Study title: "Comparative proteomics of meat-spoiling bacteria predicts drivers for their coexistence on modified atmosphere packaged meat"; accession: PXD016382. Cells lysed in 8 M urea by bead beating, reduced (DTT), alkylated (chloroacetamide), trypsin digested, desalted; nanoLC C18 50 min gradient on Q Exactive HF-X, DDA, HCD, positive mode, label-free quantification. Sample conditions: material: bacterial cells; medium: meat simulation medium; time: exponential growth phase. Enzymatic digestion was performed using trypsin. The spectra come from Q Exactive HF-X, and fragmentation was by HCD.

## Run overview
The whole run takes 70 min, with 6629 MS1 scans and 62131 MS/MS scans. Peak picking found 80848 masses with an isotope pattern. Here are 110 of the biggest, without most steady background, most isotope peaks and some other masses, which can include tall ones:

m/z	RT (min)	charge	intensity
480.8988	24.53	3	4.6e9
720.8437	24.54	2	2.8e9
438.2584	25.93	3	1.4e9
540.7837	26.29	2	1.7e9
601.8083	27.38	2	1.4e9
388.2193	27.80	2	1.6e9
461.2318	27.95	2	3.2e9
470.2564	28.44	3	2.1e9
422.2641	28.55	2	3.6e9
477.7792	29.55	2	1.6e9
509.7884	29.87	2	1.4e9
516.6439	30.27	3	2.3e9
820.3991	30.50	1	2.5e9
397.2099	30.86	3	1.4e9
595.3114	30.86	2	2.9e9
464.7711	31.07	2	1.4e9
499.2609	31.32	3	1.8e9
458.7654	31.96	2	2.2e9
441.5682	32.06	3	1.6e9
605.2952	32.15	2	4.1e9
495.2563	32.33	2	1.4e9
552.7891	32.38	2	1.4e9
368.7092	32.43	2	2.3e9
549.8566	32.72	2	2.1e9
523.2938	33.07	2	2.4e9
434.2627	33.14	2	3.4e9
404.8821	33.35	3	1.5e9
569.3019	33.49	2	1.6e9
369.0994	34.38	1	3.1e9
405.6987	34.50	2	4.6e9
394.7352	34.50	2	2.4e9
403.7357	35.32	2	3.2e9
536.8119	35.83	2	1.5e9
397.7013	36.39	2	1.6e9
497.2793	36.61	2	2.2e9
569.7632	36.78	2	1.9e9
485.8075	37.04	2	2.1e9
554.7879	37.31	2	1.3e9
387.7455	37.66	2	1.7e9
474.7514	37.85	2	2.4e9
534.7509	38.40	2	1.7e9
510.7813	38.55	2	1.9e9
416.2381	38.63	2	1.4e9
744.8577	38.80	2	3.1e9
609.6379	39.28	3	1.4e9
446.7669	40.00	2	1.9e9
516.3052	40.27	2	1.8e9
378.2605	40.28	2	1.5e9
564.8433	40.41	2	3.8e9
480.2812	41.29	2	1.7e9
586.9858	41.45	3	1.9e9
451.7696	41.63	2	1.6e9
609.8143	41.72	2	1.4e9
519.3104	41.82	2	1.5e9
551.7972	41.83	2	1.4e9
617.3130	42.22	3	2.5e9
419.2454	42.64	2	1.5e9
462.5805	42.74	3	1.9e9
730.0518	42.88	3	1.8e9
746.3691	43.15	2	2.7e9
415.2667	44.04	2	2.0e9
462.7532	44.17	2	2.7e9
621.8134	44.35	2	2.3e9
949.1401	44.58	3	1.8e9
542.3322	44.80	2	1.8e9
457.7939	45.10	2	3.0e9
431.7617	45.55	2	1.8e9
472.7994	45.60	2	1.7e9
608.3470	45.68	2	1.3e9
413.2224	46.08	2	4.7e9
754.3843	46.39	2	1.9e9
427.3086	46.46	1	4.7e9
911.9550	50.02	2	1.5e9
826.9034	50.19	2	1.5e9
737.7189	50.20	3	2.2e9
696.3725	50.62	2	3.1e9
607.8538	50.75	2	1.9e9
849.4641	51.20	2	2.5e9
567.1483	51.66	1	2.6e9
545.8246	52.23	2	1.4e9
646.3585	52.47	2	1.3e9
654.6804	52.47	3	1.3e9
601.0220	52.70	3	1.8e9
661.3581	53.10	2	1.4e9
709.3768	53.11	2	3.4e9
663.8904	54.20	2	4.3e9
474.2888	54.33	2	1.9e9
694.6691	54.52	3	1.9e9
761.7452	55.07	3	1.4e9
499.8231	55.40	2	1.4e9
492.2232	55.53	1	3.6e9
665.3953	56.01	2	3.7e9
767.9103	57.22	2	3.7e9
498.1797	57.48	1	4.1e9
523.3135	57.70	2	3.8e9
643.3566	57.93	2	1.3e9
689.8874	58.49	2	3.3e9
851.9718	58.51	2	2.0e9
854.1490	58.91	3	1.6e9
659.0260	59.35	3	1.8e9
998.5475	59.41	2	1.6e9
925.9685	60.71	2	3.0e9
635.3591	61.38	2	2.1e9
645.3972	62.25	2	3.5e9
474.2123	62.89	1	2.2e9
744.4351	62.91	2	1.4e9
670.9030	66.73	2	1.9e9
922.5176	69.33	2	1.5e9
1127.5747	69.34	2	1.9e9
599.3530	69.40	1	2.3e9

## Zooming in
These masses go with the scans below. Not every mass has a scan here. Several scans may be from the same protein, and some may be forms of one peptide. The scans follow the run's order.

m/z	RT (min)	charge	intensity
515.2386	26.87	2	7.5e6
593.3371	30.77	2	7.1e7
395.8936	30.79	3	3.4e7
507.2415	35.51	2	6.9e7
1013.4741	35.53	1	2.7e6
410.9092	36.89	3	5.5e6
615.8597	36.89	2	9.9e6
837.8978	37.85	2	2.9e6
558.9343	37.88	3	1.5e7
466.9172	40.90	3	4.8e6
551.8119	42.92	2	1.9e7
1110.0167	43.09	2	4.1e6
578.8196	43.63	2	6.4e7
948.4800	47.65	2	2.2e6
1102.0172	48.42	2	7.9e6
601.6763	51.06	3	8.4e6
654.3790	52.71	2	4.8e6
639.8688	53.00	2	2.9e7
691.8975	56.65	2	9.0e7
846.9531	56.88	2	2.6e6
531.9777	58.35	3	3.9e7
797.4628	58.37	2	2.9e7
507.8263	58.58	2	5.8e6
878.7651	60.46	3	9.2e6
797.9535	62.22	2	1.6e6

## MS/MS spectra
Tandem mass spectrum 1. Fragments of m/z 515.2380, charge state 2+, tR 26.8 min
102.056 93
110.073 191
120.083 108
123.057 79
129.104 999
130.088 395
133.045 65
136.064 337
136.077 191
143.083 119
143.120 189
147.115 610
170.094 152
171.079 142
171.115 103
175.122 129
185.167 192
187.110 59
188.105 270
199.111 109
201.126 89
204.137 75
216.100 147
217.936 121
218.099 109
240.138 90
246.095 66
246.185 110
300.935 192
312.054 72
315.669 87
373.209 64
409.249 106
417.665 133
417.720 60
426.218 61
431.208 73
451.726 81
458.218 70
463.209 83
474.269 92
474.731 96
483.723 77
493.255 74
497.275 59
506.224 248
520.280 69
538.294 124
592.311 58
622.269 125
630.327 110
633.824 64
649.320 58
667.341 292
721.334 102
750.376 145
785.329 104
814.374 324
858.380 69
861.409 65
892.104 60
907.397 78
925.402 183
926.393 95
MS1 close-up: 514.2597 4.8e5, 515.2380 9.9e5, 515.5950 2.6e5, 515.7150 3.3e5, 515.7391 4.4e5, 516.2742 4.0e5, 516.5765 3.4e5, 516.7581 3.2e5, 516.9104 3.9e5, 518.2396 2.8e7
Annotation: y1 +K (147.12), y2 +V (246.19), y3 +Y (409.25), y4 +E (538.29), y5 +E (667.34), y6 +M[Oxidation] (814.37), y7^2 +T (458.22), b2 +NT (216.10), y1-H2O (129.10), y1-NH3 (130.09), y4-H2O (520.28), y6-CH4SO (750.38), y7-CH4SO^2 (426.22), a2 (188.11), immonium E (102.06), immonium Y (136.08)
Putative peptide: NTM[Oxidation]EEYVK
Confidence: 0.99
Close rivals: none in contention

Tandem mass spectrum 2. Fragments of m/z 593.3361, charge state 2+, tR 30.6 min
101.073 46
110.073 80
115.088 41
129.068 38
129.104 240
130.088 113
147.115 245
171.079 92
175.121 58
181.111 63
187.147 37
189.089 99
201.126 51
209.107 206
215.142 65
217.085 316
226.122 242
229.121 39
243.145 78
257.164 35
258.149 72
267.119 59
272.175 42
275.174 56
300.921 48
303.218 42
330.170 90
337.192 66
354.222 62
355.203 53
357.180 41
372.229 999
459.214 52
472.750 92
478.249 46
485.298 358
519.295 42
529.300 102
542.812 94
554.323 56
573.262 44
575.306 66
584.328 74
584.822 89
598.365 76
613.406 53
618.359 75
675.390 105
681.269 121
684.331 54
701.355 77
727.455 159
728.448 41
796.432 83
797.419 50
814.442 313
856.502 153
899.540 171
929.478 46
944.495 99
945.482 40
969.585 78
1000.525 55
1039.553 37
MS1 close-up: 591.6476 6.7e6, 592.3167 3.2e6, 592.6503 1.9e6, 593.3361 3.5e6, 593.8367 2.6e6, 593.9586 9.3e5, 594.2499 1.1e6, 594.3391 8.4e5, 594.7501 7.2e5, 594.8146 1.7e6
Annotation: y1 +K (147.12), y2 +Q (275.17), y3 +P (372.23), y5 +KI (613.41), y6 +N (727.46), y7 +E (856.50), y8 +L (969.59), y8^2 (485.30), y9^2 +D (542.81), b2 +TD (217.09), b3 +L (330.17), b4 +E (459.21), b5 +N (573.26), b6 +K (701.36), b7 +I (814.44), b9 +PQ (1039.55), y1-H2O (129.10), y1-NH3 (130.09), y2-H2O (257.16), y2-NH3 (258.15), y3-NH3 (355.20), b6-NH3 (684.33), b7-H2O (796.43), b7-NH3 (797.42), a2 (189.09), prec-H2O^2 (584.33), prec-NH3^2 (584.82), internal DL-CO (201.13), internal PQ (226.12), internal DL (229.12), internal LEN (357.18), immonium Q (101.07)
Putative peptide: TDLENKIPQK
Confidence: 0.99
Close rivals: none in contention

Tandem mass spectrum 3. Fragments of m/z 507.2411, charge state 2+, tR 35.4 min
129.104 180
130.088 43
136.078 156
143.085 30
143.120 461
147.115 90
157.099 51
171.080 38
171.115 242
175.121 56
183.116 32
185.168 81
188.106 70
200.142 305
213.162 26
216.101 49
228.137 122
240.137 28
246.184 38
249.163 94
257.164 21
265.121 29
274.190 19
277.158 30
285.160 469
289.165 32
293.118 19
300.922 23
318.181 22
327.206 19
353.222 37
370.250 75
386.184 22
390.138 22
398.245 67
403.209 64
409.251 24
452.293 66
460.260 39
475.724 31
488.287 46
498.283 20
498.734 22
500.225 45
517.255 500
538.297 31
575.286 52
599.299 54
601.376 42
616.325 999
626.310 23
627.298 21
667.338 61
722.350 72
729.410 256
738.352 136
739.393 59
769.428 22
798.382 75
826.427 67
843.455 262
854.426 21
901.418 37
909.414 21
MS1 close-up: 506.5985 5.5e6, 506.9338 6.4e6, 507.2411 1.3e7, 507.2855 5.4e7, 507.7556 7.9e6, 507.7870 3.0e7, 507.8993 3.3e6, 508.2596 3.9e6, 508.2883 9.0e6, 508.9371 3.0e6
Against scan 1, the neutral mass is about 15.99 Da lighter. The peaks in common include that scan's b2, y1, y2, y3, y4 and y5. Moved by the same mass: scan 1's y6 to 798.38.
Annotation: y1 +K (147.12), y2 +V (246.18), y3 +Y (409.25), y4 +E (538.30), y5 +E (667.34), y6 +M (798.38), b2 +NT (216.10), y1-H2O (129.10), y1-NH3 (130.09), a2 (188.11), immonium Y (136.08)
Putative peptide: NTMEEYVK
Confidence: 0.90
Close rivals: none in contention
Likely co-fragmented peptide: GLNIVNNNR, charge 2, m/z 507.29; its peaks: b2 (171.12), y1 (175.12), b3 (285.16), y2 (289.17), b4 (398.25), y3 (403.21), y4 (517.26), y5 (616.33), y6 (729.41), y7 (843.46)

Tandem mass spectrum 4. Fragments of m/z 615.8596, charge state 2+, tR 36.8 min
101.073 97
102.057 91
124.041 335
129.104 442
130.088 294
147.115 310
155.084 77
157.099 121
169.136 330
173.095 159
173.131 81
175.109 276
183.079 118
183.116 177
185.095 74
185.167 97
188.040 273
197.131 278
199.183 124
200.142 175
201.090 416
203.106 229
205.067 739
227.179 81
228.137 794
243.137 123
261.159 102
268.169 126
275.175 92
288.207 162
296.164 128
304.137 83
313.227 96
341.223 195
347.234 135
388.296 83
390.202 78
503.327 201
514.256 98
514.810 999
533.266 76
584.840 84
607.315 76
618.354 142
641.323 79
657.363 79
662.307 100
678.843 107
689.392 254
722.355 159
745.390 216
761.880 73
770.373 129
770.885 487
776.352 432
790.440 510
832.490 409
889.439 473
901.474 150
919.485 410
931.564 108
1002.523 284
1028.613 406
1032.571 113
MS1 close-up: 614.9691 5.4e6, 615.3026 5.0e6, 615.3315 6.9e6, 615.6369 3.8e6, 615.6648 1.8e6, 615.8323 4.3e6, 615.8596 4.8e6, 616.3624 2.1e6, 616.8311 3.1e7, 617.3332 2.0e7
Annotation: y1 +K (147.12), y3 +LK (388.30), y4 +D (503.33), y7 +SEI (832.49), y8 +V (931.56), y9 +P (1028.61), y9^2 (514.81), b2 +TT (203.11), y1-H2O (129.10), y1-NH3 (130.09), b2-H2O (185.10), a2 (175.11), internal PVSEID (641.32), immonium E (102.06)
Putative peptide: TTPVSEIDLKK
Confidence: 0.99
Close rivals: none in contention
Likely co-fragmented peptide: GAVLLNEEEQK, charge 2, m/z 615.33; its peaks: b3 (228.14), y2 (275.18), b4 (341.22), y4 (533.27), y5 (662.31), y6 (776.35), y7 (889.44), y8 (1002.52)

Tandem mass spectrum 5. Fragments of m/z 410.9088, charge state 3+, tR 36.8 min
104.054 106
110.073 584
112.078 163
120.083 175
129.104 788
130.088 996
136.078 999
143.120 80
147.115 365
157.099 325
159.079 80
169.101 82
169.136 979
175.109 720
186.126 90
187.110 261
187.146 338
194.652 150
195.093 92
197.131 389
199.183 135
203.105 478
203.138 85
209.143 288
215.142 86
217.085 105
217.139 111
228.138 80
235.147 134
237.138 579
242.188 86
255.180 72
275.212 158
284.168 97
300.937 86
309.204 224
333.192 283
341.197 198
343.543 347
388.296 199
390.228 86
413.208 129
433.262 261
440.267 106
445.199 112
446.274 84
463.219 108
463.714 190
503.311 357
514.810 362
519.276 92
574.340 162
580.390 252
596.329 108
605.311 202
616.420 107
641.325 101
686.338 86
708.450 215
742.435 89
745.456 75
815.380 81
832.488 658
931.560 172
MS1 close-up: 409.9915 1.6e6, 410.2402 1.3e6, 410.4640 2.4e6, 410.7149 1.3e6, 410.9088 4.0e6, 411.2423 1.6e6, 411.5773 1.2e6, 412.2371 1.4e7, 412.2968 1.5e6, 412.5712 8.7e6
The same neutral mass as scan 4, in a different charge state and at about the same time. The peaks in common include scan 4's b2, y1, y3, y7, y8 and y9^2.
Annotation: y1 +K (147.12), y2 +K (275.21), y3 +L (388.30), y3^2 (194.65), y6 +EID (745.46), y7 +S (832.49), y8 +V (931.56), y9^2 +P (514.81), y9^3 (343.54), b2 +TT (203.11), y1-H2O (129.10), y1-NH3 (130.09), a2 (175.11), internal PVSE (413.21), internal SEID (445.20), internal PVSEID (641.33)
Putative peptide: TTPVSEIDLKK
Confidence: 0.99
Close rivals: none in contention
Likely co-fragmented peptide: HVPVYVQEDMVGHK, charge 4, m/z 410.21; its peaks: b2 (237.14), y3 (341.20), b4 (433.26), y4 (440.27), b5 (596.33), y6 (686.34), y7 (815.38)

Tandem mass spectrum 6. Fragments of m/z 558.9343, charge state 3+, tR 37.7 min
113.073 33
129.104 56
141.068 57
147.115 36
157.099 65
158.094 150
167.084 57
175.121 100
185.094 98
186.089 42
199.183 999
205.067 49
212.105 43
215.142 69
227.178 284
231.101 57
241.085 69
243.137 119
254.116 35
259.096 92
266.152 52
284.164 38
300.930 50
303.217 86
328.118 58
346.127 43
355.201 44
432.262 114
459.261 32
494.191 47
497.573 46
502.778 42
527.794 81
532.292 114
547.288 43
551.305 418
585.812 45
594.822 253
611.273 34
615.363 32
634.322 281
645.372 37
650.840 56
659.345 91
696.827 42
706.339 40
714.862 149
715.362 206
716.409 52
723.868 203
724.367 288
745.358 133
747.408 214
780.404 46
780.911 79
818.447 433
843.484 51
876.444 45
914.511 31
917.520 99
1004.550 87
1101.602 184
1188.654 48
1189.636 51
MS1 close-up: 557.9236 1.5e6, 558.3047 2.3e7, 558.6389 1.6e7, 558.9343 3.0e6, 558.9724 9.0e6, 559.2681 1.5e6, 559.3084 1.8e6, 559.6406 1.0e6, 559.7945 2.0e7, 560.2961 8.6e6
Annotation: y1 +R (175.12), y2 +K (303.22), y5 +GGD (532.29), y6 +I (645.37), y7 +A (716.41), y8 +C[Carbamidomethyl] (876.44), y12^2 (696.83), y13^2 +P (745.36), b2 +NA (186.09), a2 (158.09)
Putative peptide: NAPNDTWC[Carbamidomethyl]AIGGDKR
Confidence: 0.90
Close rivals: none in contention

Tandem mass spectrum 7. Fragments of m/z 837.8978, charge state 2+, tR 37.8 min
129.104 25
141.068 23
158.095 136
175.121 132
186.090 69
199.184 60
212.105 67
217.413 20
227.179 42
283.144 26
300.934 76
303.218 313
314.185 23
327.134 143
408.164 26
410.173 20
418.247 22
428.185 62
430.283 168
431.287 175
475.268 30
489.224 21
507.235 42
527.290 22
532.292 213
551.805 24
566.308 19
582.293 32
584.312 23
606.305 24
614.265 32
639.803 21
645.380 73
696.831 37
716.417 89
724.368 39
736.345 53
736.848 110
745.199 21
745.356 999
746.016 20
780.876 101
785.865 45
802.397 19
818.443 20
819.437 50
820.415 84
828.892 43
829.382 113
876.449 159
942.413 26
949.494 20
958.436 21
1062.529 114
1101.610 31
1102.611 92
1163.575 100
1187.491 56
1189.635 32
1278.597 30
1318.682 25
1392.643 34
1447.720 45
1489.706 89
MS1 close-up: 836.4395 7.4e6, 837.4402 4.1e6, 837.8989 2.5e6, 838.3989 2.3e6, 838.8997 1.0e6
Same neutral mass as scan 6, at another charge and at about the same time. Recurring here: scan 6's y1, y2, y5, y6, y7, y8, y12^2 and y13^2.
Annotation: y1 +R (175.12), y2 +K (303.22), y3 +D (418.25), y4 +G (475.27), y5 +G (532.29), y6 +I (645.38), y7 +A (716.42), y8 +C[Carbamidomethyl] (876.45), y9 +W (1062.53), y10 +T (1163.58), y10^2 (582.29), y11 +D (1278.60), y11^2 (639.80), y12 +N (1392.64), y12^2 (696.83), y13 +P (1489.71), y13^2 (745.36), y14^2 +A (780.88), b2 +NA (186.09), b3 +P (283.14), y13-H2O^2 (736.35), y13-NH3^2 (736.85), a2 (158.10), prec-H2O^2 (828.89), prec-NH3^2 (829.38), internal PN (212.11), internal PND (327.13), internal PNDT (428.19), internal PNDTW (614.27)
Putative peptide: NAPNDTWC[Carbamidomethyl]AIGGDKR
Confidence: 0.99
Close rivals: none in contention

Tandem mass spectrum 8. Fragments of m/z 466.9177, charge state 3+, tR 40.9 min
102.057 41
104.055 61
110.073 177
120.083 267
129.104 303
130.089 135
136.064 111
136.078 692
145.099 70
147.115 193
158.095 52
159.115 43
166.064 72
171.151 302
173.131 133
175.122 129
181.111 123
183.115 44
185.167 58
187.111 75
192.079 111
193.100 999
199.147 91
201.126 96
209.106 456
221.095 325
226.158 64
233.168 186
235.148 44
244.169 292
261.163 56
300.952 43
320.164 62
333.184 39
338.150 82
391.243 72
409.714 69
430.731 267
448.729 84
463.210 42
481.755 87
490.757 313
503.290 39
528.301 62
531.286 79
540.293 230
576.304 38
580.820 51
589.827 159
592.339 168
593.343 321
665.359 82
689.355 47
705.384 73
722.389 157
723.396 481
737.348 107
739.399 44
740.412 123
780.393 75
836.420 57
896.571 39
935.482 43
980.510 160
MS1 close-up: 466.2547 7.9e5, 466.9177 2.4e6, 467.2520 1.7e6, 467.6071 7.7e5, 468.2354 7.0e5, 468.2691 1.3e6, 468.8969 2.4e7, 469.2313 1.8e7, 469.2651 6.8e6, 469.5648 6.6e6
Annotation: y1 +K (147.12), y2 +P (244.17), y3 +F (391.24), y4 +H (528.30), y5 +H (665.36), y5^2 (333.18), y6 +D (780.39), y8 +SL (980.51), y8^2 (490.76), y9^2 +V (540.29), y10^2 +V (589.83), b2 +GY (221.10), b3 +V (320.16), y1-H2O (129.10), y1-NH3 (130.09), y2-H2O (226.16), y8-H2O^2 (481.76), y9-H2O^2 (531.29), y10-H2O^2 (580.82), a2 (193.10), internal VS-CO (159.12), internal VV-CO (171.15), internal SL-CO (173.13), internal SL-H2O (183.12), internal VS (187.11), internal VV (199.15), internal SL (201.13), immonium H (110.07), immonium F (120.08), immonium Y (136.08)
Putative peptide: GYVVSLDHHFPK
Confidence: 0.99
Close rivals: none in contention

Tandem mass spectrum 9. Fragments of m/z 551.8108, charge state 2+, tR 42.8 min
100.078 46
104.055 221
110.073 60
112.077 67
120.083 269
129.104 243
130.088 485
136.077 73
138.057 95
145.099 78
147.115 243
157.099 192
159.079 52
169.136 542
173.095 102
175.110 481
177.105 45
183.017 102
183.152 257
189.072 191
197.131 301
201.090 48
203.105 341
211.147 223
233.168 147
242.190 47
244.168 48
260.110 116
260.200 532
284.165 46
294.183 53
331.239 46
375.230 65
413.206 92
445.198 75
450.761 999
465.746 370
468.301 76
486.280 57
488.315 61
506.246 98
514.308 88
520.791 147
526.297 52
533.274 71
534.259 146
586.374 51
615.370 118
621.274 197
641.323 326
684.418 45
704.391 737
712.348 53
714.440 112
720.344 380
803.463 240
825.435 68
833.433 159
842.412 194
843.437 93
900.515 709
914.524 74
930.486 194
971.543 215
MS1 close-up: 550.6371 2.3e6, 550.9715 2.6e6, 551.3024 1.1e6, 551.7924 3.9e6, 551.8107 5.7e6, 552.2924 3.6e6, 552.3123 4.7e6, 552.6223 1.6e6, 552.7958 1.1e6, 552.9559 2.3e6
Compared with scan 5, this peptide measures about 128.10 Da lighter. The peaks in common include scan 5's b2 and y1. Shifted by that mass, divided by the ion's charge: scan 5's y3 to 260.20 (y2 here), y7 to 704.39 (y6 here), y8 to 803.46 (y7 here), y9^2 to 450.76 (y8^2 here).
Annotation: y1 +K (147.12), y2 +L (260.20), y3 +D (375.23), y4 +I (488.32), y6 +SE (704.39), y7 +V (803.46), y8 +P (900.52), y8^2 (450.76), b2 +TT (203.11), y1-H2O (129.10), y1-NH3 (130.09), y2-H2O (242.19), a2 (175.11), internal PV-CO (169.14), internal PV (197.13), internal PVS (284.17), internal PVSE (413.21), internal SEID (445.20), internal PVSEI (526.30), internal PVSEID (641.32)
Putative peptide: TTPVSEIDLK
Confidence: 0.99
Close rivals: none in contention
Likely co-fragmented peptide: MGAEVFHALK, charge 2, m/z 551.79; its peaks: b2 (189.07), b3 (260.11), y3 (331.24), y4 (468.30), y5 (615.37), y6 (714.44), y8 (914.52), y9 (971.54)

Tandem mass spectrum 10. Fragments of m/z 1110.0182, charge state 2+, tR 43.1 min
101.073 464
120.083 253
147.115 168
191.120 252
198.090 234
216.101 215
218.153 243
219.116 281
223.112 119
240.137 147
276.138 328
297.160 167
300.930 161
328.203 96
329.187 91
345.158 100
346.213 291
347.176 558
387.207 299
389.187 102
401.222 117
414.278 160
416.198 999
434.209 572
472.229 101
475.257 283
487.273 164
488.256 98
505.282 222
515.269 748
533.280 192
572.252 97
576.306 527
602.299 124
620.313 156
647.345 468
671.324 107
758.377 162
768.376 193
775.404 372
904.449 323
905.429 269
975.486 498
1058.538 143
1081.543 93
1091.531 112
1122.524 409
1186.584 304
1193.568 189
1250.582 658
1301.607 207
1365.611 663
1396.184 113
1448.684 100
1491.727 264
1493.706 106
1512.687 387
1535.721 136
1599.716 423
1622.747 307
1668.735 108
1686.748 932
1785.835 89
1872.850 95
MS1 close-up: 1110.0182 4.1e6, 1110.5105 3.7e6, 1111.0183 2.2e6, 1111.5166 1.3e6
Annotation: y1 +K (147.12), y2 +A (218.15), y3 +Q (346.21), y4 +E (475.26), y5 +T (576.31), y6 +A (647.35), y7 +Q (775.40), y8 +E (904.45), y9 +A (975.49), y10 +M[Oxidation] (1122.52), y11 +A (1193.57), y12 +G (1250.58), y13 +D (1365.61), y14 +F (1512.69), y15 +S (1599.72), y16 +S (1686.75), y18 +SV (1872.85), b2 +AF (219.12), b3 +Q (347.18), b4 +S (434.21), b5 +V (533.28), b6 +S (620.31), y3-H2O (328.20), y3-NH3 (329.19), y7-NH3 (758.38), y12-CH4SO (1186.58), y13-CH4SO (1301.61), y14-CH4SO (1448.68), y15-CH4SO (1535.72), y16-CH4SO (1622.75), y16-H2O (1668.74), b4-H2O (416.20), b5-H2O (515.27), b6-H2O (602.30), a2 (191.12), a5 (505.28), internal QS-H2O (198.09), internal QS (216.10), internal FQ (276.14), immonium Q (101.07), immonium F (120.08)
Putative peptide: AFQSVSSFDGAM[Oxidation]AEQATEQAK
Confidence: 0.99
Close rivals: none in contention

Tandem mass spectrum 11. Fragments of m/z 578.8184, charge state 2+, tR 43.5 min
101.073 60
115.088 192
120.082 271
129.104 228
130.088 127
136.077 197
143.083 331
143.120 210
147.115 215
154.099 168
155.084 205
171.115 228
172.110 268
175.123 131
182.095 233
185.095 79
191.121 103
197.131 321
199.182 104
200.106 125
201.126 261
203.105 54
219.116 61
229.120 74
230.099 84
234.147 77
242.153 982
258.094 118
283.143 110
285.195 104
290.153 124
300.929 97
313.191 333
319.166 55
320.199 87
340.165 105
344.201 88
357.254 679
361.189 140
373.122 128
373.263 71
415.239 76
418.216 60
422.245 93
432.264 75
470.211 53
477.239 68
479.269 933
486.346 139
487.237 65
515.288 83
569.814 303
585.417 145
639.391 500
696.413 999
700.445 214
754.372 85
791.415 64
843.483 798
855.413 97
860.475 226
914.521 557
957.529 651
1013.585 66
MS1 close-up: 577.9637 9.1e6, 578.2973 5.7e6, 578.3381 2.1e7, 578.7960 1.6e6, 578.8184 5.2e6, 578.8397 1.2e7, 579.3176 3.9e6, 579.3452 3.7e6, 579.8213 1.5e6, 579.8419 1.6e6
Annotation: y1 +R (175.12), y3 +VV (373.26), y4 +L (486.35), y5 +V (585.42), y6 +D (700.45), y7 +C[Carbamidomethyl] (860.48), y8 +P (957.53), y8^2 (479.27), b2 +QA (200.11), b2-H2O (182.10), a1 (101.07), a2 (172.11), prec-H2O^2 (569.81), internal PC[Carbamidomethyl]D (373.12)
Putative peptide: QAPC[Carbamidomethyl]DVLVVR
Confidence: 0.99
Close rivals: none in contention

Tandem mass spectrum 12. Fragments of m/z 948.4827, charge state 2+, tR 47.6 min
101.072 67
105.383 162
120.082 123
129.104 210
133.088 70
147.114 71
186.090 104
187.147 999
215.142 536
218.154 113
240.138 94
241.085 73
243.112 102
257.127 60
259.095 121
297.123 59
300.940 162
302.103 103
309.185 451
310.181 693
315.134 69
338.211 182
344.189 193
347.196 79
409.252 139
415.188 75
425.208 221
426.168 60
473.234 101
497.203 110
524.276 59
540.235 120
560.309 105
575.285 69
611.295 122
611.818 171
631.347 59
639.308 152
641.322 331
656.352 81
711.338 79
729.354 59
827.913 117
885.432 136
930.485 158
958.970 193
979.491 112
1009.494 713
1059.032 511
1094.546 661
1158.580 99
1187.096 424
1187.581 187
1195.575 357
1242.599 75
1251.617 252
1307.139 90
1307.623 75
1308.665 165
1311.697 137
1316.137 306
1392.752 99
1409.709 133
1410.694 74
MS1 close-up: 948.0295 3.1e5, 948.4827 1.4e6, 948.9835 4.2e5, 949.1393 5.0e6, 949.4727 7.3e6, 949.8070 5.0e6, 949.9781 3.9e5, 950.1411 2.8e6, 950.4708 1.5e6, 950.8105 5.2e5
Annotation: y5 (575.29), y8 +YQI (979.49), y10 +TD (1195.58), y11 +I (1308.67), y12 +T (1409.71), immonium Q (101.07)
Putative peptide: LMNQTITDYQIEEAAR
Confidence: 0.90
Close rivals: none in contention
Likely co-fragmented peptide: TLEEGQAVTFDVEDGNRGPQAANVEKA, charge 3, m/z 949.14; its peaks: b2 (215.14), y2 (218.15), b3 (344.19), y3 (347.20), b4 (473.23), y5 (560.31), y6 (631.35), b7 (729.35), y13 (1311.70)

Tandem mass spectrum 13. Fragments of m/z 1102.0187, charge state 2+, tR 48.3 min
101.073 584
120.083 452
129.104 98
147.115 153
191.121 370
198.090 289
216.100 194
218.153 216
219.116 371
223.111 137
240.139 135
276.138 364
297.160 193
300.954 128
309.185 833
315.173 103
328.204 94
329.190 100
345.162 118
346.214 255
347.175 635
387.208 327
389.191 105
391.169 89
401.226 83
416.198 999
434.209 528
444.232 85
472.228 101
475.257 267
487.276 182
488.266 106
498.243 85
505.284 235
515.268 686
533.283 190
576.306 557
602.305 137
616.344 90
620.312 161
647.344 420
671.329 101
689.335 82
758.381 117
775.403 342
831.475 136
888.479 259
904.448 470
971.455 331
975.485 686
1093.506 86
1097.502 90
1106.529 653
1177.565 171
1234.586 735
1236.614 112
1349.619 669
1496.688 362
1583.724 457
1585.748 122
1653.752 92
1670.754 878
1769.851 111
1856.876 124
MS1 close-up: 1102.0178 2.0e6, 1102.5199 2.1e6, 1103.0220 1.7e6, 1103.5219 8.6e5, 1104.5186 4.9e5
Relative to scan 10, the neutral mass is about 16.00 Da lighter. The peaks in common include that scan's y2, y3, y4, y5, y6, y7, y8 and y9. Shifted by that mass: scan 10's y10 to 1106.53, y11 to 1177.57, y12 to 1234.59, y13 to 1349.62, y14 to 1496.69.
Annotation: y1 +K (147.12), y2 +A (218.15), y3 +Q (346.21), y4 +E (475.26), y5 +T (576.31), y6 +A (647.34), y7 +Q (775.40), y8 +E (904.45), y9 +A (975.49), y10 +M (1106.53), y11 +A (1177.57), y12 +G (1234.59), y13 +D (1349.62), y14 +F (1496.69), y15 +S (1583.72), y16 +S (1670.75), b2 +AF (219.12), b3 +Q (347.18), b4 +S (434.21), b5 +V (533.28), b6 +S (620.31), b11 (1097.50), y1-H2O (129.10), y3-H2O (328.20), y3-NH3 (329.19), y7-NH3 (758.38), b4-H2O (416.20), b5-H2O (515.27), b6-H2O (602.31), b7-H2O (689.34), a2 (191.12), a5 (505.28), prec-NH3^2 (1093.51), internal QS-H2O (198.09), internal QS (216.10), internal FQ (276.14), internal QSV-H2O (297.16), internal QSV (315.17), internal FDGA (391.17), immonium Q (101.07), immonium F (120.08)
Putative peptide: AFQSVSSFDGAMAEQATEQAK
Confidence: 0.99
Close rivals: none in contention

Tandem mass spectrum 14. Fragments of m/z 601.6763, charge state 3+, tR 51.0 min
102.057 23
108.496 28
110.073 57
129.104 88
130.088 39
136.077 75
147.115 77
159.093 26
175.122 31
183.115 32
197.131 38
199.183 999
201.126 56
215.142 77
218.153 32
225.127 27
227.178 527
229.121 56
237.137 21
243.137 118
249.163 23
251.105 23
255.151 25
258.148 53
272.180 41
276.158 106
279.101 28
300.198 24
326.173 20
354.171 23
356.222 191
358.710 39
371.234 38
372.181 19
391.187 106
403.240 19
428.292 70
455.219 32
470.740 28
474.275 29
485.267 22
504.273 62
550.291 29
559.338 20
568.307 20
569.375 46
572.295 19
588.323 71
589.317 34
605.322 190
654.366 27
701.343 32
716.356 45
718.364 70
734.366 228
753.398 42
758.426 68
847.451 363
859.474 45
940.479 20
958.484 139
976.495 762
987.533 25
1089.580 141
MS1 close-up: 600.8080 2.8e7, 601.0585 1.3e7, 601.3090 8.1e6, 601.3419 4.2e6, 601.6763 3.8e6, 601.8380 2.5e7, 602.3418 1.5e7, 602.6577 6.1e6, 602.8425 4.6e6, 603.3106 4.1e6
Annotation: y1 +R (175.12), y3 +VE (403.24), y4 +A (474.28), y5 +N (588.32), y7 +GL (758.43), y8 +T (859.47), y10 +GA (987.53), b5 (569.38), b6^2 +M[Oxidation] (358.71), y10-H2O^2 (485.27), b3-NH3 (326.17), immonium E (102.06)
Putative peptide: KVDLIM[Oxidation]VGATGLNAVER with an M+1 precursor
Confidence: 0.85
Close rivals: none in contention

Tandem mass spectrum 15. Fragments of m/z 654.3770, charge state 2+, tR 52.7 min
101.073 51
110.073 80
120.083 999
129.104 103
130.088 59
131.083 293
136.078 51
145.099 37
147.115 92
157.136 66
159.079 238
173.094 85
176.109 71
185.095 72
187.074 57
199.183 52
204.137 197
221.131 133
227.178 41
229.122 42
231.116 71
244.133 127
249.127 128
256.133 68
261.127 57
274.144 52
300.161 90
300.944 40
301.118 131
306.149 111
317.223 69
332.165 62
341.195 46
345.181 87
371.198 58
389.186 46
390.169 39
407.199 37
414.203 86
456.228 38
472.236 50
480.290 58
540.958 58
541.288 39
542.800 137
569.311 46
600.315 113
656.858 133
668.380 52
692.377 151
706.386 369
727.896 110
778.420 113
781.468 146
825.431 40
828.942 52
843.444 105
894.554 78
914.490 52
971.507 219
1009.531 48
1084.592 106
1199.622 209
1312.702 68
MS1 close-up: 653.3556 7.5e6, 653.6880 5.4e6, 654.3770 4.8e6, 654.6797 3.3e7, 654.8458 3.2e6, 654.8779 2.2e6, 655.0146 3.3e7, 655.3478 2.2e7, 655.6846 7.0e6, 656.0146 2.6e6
Annotation: y1 +K (147.12), y2 +G (204.14), y3 +H (341.20), y4 +D (456.23), y5 +L (569.31), y6 +V (668.38), y7 +L (781.47), y8 +I (894.55), b2 +DA (187.07), b3 +N (301.12), b4 +L (414.20), y1-H2O (129.10), y1-NH3 (130.09), a2 (159.08), immonium H (110.07)
Putative peptide: DANLILVLDHGK
Confidence: 0.99
Close rivals: none in contention
Likely co-fragmented peptide: SAFTTAAIDLGAHPEYLGK, charge 3, m/z 654.68; its peaks: b3 (306.15), y3 (317.22), b4 (407.20), y4 (480.29), y6 (706.39), y7 (843.44), y8 (914.49), y9 (971.51), y10 (1084.59), y11 (1199.62), y12 (1312.70)

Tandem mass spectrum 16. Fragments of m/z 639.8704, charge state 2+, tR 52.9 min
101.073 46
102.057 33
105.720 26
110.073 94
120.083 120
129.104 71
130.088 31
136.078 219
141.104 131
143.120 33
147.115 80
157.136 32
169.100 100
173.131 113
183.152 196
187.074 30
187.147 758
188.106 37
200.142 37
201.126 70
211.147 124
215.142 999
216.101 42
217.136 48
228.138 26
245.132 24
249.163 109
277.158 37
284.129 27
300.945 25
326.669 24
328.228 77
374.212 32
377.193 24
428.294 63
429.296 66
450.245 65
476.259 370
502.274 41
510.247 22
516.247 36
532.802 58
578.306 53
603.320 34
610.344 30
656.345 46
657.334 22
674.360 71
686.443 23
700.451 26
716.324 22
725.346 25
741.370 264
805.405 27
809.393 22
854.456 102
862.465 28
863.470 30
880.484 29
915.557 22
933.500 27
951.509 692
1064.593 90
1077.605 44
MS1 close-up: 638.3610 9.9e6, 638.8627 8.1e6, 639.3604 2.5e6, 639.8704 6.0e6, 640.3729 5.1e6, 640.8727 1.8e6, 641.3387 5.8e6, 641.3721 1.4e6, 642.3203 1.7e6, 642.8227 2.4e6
Annotation: y1 +K (147.12), y4 +TAM (450.25), y5 +Q (578.31), y6 +Y (741.37), y7 +I (854.46), y8 +P (951.51), y8^2 (476.26), y9 +L (1064.59), y9^2 (532.80), b2 +TL (215.14), b3 +L (328.23), y1-H2O (129.10), y1-NH3 (130.09), y8-H2O (933.50), a2 (187.15), internal LP-CO (183.15), internal LP (211.15), internal IY-CO (249.16), internal IY (277.16), internal PIY (374.21), internal PIYQ (502.27), internal PIYQT (603.32), internal PIYQTA (674.36), immonium Q (101.07), immonium Y (136.08)
Putative peptide: TLLPIYQTAMK
Confidence: 0.99
Close rivals: none in contention

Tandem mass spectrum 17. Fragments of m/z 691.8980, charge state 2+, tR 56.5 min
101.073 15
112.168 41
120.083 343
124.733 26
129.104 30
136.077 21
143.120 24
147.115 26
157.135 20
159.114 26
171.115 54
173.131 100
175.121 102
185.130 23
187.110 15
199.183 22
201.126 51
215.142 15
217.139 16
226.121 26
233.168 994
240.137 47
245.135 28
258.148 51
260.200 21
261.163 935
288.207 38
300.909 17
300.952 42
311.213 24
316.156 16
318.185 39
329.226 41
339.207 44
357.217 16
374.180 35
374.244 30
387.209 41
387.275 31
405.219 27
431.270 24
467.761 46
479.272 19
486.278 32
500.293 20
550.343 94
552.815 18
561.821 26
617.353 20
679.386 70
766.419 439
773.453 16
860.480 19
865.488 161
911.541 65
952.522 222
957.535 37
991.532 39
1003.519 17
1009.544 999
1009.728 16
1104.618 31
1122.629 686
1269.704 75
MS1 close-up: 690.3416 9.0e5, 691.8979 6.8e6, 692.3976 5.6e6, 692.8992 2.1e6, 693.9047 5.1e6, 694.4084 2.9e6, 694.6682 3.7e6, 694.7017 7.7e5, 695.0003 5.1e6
Annotation: y1 +R (175.12), y2 +I (288.21), y3 +V (387.28), y4 +Y (550.34), y5 +E (679.39), y6 +S (766.42), y7 +V (865.49), y8 +S (952.52), y9 +G (1009.54), y10 +I (1122.63), y10^2 (561.82), y11 +F (1269.70), b2 +IF (261.16), b3 +I (374.24), b4 +G (431.27), y8-H2O^2 (467.76), y9-H2O (991.53), y10-H2O (1104.62), y10-H2O^2 (552.82), b5-H2O (500.29), a2 (233.17), internal IG-CO (143.12), internal SV-CO (159.11), internal IG (171.12), internal SV (187.11), internal IGS-H2O (240.14), internal IGS (258.15), internal VSE (316.16), internal FIG (318.19), internal IGSV (357.22), internal FIGS (405.22), immonium F (120.08), immonium Y (136.08)
Putative peptide: IFIGSVSEYVIR
Confidence: 0.99
Close rivals: none in contention

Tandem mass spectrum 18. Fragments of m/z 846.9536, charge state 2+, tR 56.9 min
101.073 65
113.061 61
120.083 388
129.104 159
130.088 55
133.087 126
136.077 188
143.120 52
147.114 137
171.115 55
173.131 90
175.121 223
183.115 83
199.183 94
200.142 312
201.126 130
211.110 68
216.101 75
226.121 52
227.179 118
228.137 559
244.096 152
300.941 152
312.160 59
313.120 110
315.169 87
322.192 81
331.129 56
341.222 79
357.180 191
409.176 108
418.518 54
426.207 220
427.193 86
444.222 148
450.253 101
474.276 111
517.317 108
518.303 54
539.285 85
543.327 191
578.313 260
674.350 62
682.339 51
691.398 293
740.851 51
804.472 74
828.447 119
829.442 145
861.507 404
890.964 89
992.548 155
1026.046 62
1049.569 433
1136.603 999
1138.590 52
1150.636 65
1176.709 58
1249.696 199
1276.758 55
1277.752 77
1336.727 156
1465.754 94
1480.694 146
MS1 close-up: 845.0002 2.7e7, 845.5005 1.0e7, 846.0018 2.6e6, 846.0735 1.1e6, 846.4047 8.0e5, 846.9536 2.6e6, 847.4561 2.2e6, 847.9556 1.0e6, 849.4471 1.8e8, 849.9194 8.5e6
Annotation: y1 +R (175.12), y2 +F (322.19), y3 +Q (450.25), y4 +Q (578.31), y5 +I (691.40), y7 +GI (861.51), y8 +M (992.55), y9 +G (1049.57), y10 +S (1136.60), y11 +I (1249.70), y12 +S (1336.73), y13 +E (1465.75), b2 +LN (228.14), b3 +E (357.18), b2-NH3 (211.11), b4-H2O (426.21), b4-NH3 (427.19), b5-H2O (539.29), a2 (200.14), internal GI-CO (143.12), internal GI (171.12), internal SI-CO (173.13), internal SI-H2O (183.12), internal II-CO (199.18), internal SI (201.13), internal NE-CO (216.10), internal II (227.18), internal NE (244.10), internal NES-H2O (313.12), internal NES (331.13), immonium Q (101.07), immonium F (120.08)
Putative peptide: LNESISGMGIIQQFR
Confidence: 0.99
Close rivals: none in contention

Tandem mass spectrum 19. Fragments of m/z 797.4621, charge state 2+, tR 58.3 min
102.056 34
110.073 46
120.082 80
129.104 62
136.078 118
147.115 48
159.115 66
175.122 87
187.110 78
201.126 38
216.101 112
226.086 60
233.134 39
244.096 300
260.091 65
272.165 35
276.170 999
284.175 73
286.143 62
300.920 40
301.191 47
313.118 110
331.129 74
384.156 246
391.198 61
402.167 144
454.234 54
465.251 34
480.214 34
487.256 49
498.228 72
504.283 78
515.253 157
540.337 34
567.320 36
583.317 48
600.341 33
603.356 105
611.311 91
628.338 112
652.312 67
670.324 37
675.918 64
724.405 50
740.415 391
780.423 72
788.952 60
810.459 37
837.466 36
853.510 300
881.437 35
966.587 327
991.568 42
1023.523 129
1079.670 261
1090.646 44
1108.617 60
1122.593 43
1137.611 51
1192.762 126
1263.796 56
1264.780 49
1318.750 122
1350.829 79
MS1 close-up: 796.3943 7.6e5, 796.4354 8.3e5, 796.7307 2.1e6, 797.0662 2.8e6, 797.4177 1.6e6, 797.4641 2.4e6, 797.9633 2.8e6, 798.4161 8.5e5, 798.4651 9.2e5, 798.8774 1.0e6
Annotation: y1 +R (175.12), y2 +T (276.17), y3 +D (391.20), y4 +I (504.28), y5 +V (603.36), y6 +H (740.42), y8 +LL (966.59), y9 +L (1079.67), y9^2 (540.34), y10 +L (1192.76), y11 +A (1263.80), y12 +S (1350.83), y12^2 (675.92), b2 +NE (244.10), b3 +S (331.13), b4 +A (402.17), b5 +L (515.25), b6 +L (628.34), b9 +LLH (991.57), b10 +V (1090.65), b12 +ID (1318.75), y4-NH3 (487.26), b2-H2O (226.09), b3-H2O (313.12), b4-H2O (384.16), b5-NH3 (498.23), b6-NH3 (611.31), a2 (216.10), a6 (600.34), prec-NH3^2 (788.95), internal SAL (272.17), internal HVID (465.25), immonium E (102.06), immonium H (110.07)
Putative peptide: NESALLLLHVIDTR
Confidence: 0.99
Close rivals: none in contention

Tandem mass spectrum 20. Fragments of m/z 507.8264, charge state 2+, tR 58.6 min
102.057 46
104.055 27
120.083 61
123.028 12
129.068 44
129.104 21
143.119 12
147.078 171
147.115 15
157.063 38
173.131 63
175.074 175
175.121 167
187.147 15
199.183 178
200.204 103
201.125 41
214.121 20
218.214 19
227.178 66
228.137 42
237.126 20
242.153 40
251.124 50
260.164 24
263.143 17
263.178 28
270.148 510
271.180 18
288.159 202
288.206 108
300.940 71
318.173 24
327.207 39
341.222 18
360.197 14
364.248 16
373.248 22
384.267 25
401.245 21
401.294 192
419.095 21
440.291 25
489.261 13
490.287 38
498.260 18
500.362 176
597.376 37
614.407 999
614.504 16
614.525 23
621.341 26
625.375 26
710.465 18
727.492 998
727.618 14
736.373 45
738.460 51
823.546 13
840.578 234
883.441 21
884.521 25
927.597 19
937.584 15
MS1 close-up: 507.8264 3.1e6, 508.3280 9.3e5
Annotation: y1 +R (175.12), y2 +L (288.21), y3 +L (401.29), y4 +V (500.36), y5 +N (614.41), y6 +I (727.49), y6^2 (364.25), y7 +I (840.58), b2 +SS (175.07), b3 +I (288.16), b4 +I (401.25), y2-NH3 (271.18), y3-NH3 (384.27), y5-NH3 (597.38), y6-NH3 (710.47), y7-NH3 (823.55), b2-H2O (157.06), b3-H2O (270.15), b5-NH3 (498.26), a2 (147.08), a3 (260.16), a4 (373.25), internal SI-CO (173.13), internal II-CO (199.18), internal SI (201.13), internal NV (214.12), internal II (227.18), internal IN (228.14), internal INV (327.21), internal IIN (341.22), internal IINV (440.29)
Putative peptide: SSIINVLLR
Confidence: 0.99
Close rivals: none in contention

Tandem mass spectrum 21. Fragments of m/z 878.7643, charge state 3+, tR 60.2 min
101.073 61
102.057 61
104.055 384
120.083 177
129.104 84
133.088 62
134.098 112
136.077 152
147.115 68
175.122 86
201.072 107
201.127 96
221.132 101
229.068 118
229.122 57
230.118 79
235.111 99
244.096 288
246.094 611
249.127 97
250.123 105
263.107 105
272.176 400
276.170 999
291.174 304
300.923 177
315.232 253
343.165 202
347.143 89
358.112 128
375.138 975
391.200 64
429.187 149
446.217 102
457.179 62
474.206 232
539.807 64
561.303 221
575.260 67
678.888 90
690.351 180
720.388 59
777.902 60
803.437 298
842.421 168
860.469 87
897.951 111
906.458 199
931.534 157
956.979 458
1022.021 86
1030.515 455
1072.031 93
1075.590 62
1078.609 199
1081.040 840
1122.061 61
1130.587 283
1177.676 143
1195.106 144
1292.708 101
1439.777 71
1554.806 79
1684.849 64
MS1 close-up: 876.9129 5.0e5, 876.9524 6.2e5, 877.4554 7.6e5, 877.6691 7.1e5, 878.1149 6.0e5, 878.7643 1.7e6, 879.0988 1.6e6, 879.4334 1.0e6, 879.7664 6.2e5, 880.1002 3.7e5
Annotation: y1 +R (175.12), y2 +T (276.17), y3 +D (391.20), y5 +GL (561.30), y6 +E (690.35), y7 +L (803.44), y8 +K (931.53), y9 +F (1078.61), y9^2 (539.81), y10 +V (1177.68), y11 +D (1292.71), y12 +F (1439.78), y12^2 (720.39), y13 +D (1554.81), y13^2 (777.90), y14^2 +E (842.42), y15^2 +Q (906.46), y16^2 +T (956.98), y17^2 +F (1030.52), y18^2 +T (1081.04), y19^2 +V (1130.59), y20^2 +E (1195.11), b2 +MN (246.09), b3 +E (375.14), b4 +V (474.21), b5 +T (575.26), y15-NH3^2 (897.95), y18-H2O^2 (1072.03), y19-NH3^2 (1122.06), b2-NH3 (229.07), b3-NH3 (358.11), b4-NH3 (457.18), a3 (347.14), internal VT (201.13), internal TF-CO (221.13), internal EV (229.12), internal TQ (230.12), internal DF-CO (235.11), internal NE (244.10), internal TF (249.13), internal DF (263.11), internal NEV (343.17), immonium Q (101.07), immonium E (102.06), immonium M (104.06), immonium F (120.08)
Putative peptide: MNEVTFTQEDFDVFKLEGLDTR
Confidence: 0.99
Close rivals: none in contention

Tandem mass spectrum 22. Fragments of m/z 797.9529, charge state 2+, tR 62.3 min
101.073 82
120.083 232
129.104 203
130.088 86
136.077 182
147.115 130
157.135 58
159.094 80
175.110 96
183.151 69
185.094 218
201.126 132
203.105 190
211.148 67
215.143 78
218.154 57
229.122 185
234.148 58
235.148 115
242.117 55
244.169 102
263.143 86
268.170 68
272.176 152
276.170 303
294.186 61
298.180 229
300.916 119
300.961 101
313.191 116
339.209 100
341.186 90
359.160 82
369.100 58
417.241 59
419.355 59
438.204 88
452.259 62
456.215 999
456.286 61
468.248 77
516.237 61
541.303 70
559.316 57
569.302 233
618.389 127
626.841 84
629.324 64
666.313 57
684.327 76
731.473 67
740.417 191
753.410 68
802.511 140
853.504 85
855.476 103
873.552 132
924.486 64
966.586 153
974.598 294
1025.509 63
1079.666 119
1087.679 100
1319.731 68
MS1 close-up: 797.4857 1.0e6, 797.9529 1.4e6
Compared with scan 19, the neutral mass is about 0.98 Da heavier. Shared peaks include that scan's y2, y6, y8 and y9. Moved by the same mass: scan 19's b5 to 516.24, b6 to 629.32, b12 to 1319.73.
Annotation: y2 +TR (276.17), y6 (740.42), y7 +L (853.50), y8 +L (966.59), y9 +L (1079.67), b5 (516.24), b6 +L (629.32), b8 +LL (855.48), b12 (1319.73)
Putative peptide: N[Deamidated]ESALLLLHVIDTR
Confidence: 0.60
Close rivals: none in contention

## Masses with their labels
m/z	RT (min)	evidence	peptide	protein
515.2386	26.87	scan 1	NTM[Oxidation]EEYVK	Universal stress protein (A0AAW9JTQ2)
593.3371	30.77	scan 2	TDLENKIPQK	Universal stress protein (A0AAW9JTQ2)
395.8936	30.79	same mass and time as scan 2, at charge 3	TDLENKIPQK	Universal stress protein (A0AAW9JTQ2)
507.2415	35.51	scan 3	NTMEEYVK	Universal stress protein (A0AAW9JTQ2)
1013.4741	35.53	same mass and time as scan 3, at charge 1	NTMEEYVK	Universal stress protein (A0AAW9JTQ2)
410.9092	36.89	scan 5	TTPVSEIDLKK	UPF0637 protein RAK27_16230 (A0AAW9K660)
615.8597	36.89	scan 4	TTPVSEIDLKK	UPF0637 protein RAK27_16230 (A0AAW9K660)
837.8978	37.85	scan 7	NAPNDTWC[Carbamidomethyl]AIGGDKR	UPF0637 protein RAK27_16230 (A0AAW9K660)
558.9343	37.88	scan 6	NAPNDTWC[Carbamidomethyl]AIGGDKR	UPF0637 protein RAK27_16230 (A0AAW9K660)
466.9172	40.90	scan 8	GYVVSLDHHFPK	UPF0637 protein RAK27_16230 (A0AAW9K660)
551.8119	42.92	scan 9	TTPVSEIDLK	UPF0637 protein RAK27_16230 (A0AAW9K660)
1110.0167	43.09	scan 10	AFQSVSSFDGAM[Oxidation]AEQATEQAK	Universal stress protein (A0AAW9JTQ2)
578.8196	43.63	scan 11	QAPC[Carbamidomethyl]DVLVVR	Universal stress protein (A0AAW9JTQ2)
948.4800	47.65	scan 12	LMNQTITDYQIEEAAR	ABC transporter ATP-binding protein (A0AAW9K797)
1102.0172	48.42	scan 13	AFQSVSSFDGAMAEQATEQAK	Universal stress protein (A0AAW9JTQ2)
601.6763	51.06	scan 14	KVDLIM[Oxidation]VGATGLNAVER with an M+1 precursor	Universal stress protein (A0AAW9JTQ2)
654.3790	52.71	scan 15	DANLILVLDHGK	ABC transporter ATP-binding protein (A0AAW9K797)
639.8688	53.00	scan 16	TLLPIYQTAMK	UPF0637 protein RAK27_16230 (A0AAW9K660)
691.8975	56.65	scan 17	IFIGSVSEYVIR	Universal stress protein (A0AAW9JTQ2)
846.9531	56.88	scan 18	LNESISGMGIIQQFR	ABC transporter ATP-binding protein (A0AAW9K797)
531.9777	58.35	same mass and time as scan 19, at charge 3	NESALLLLHVIDTR	Universal stress protein (A0AAW9JTQ2)
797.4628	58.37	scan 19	NESALLLLHVIDTR	Universal stress protein (A0AAW9JTQ2)
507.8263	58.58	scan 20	SSIINVLLR	ABC transporter ATP-binding protein (A0AAW9K797)
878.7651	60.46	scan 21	MNEVTFTQEDFDVFKLEGLDTR	UPF0637 protein RAK27_16230 (A0AAW9K660)
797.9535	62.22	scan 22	N[Deamidated]ESALLLLHVIDTR (uncertain)	Universal stress protein (A0AAW9JTQ2), if the peptide is right

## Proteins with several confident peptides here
- Scans 1, 2, 3, 10, 11, 13, 14, 17 and 19: 7 peptides of Universal stress protein (RAK27_16400, A0AAW9JTQ2). These scans cover residues 32-74 and 106-154 of its 154 residues. Scan 22 may belong here too.
- Scans 4, 5, 6, 7, 8, 9, 16 and 21: 6 peptides of UPF0637 protein RAK27_16230 (RAK27_16230, A0AAW9K660). These scans cover residues 1-22, 68-82, 132-154 and 196-206 of its 212 residues.
- Scans 12, 15, 18 and 20: 4 peptides of ABC transporter ATP-binding protein (RAK27_05745, A0AAW9K797). These scans cover residues 216-230, 394-402, 450-465 and 554-565 of its 596 residues.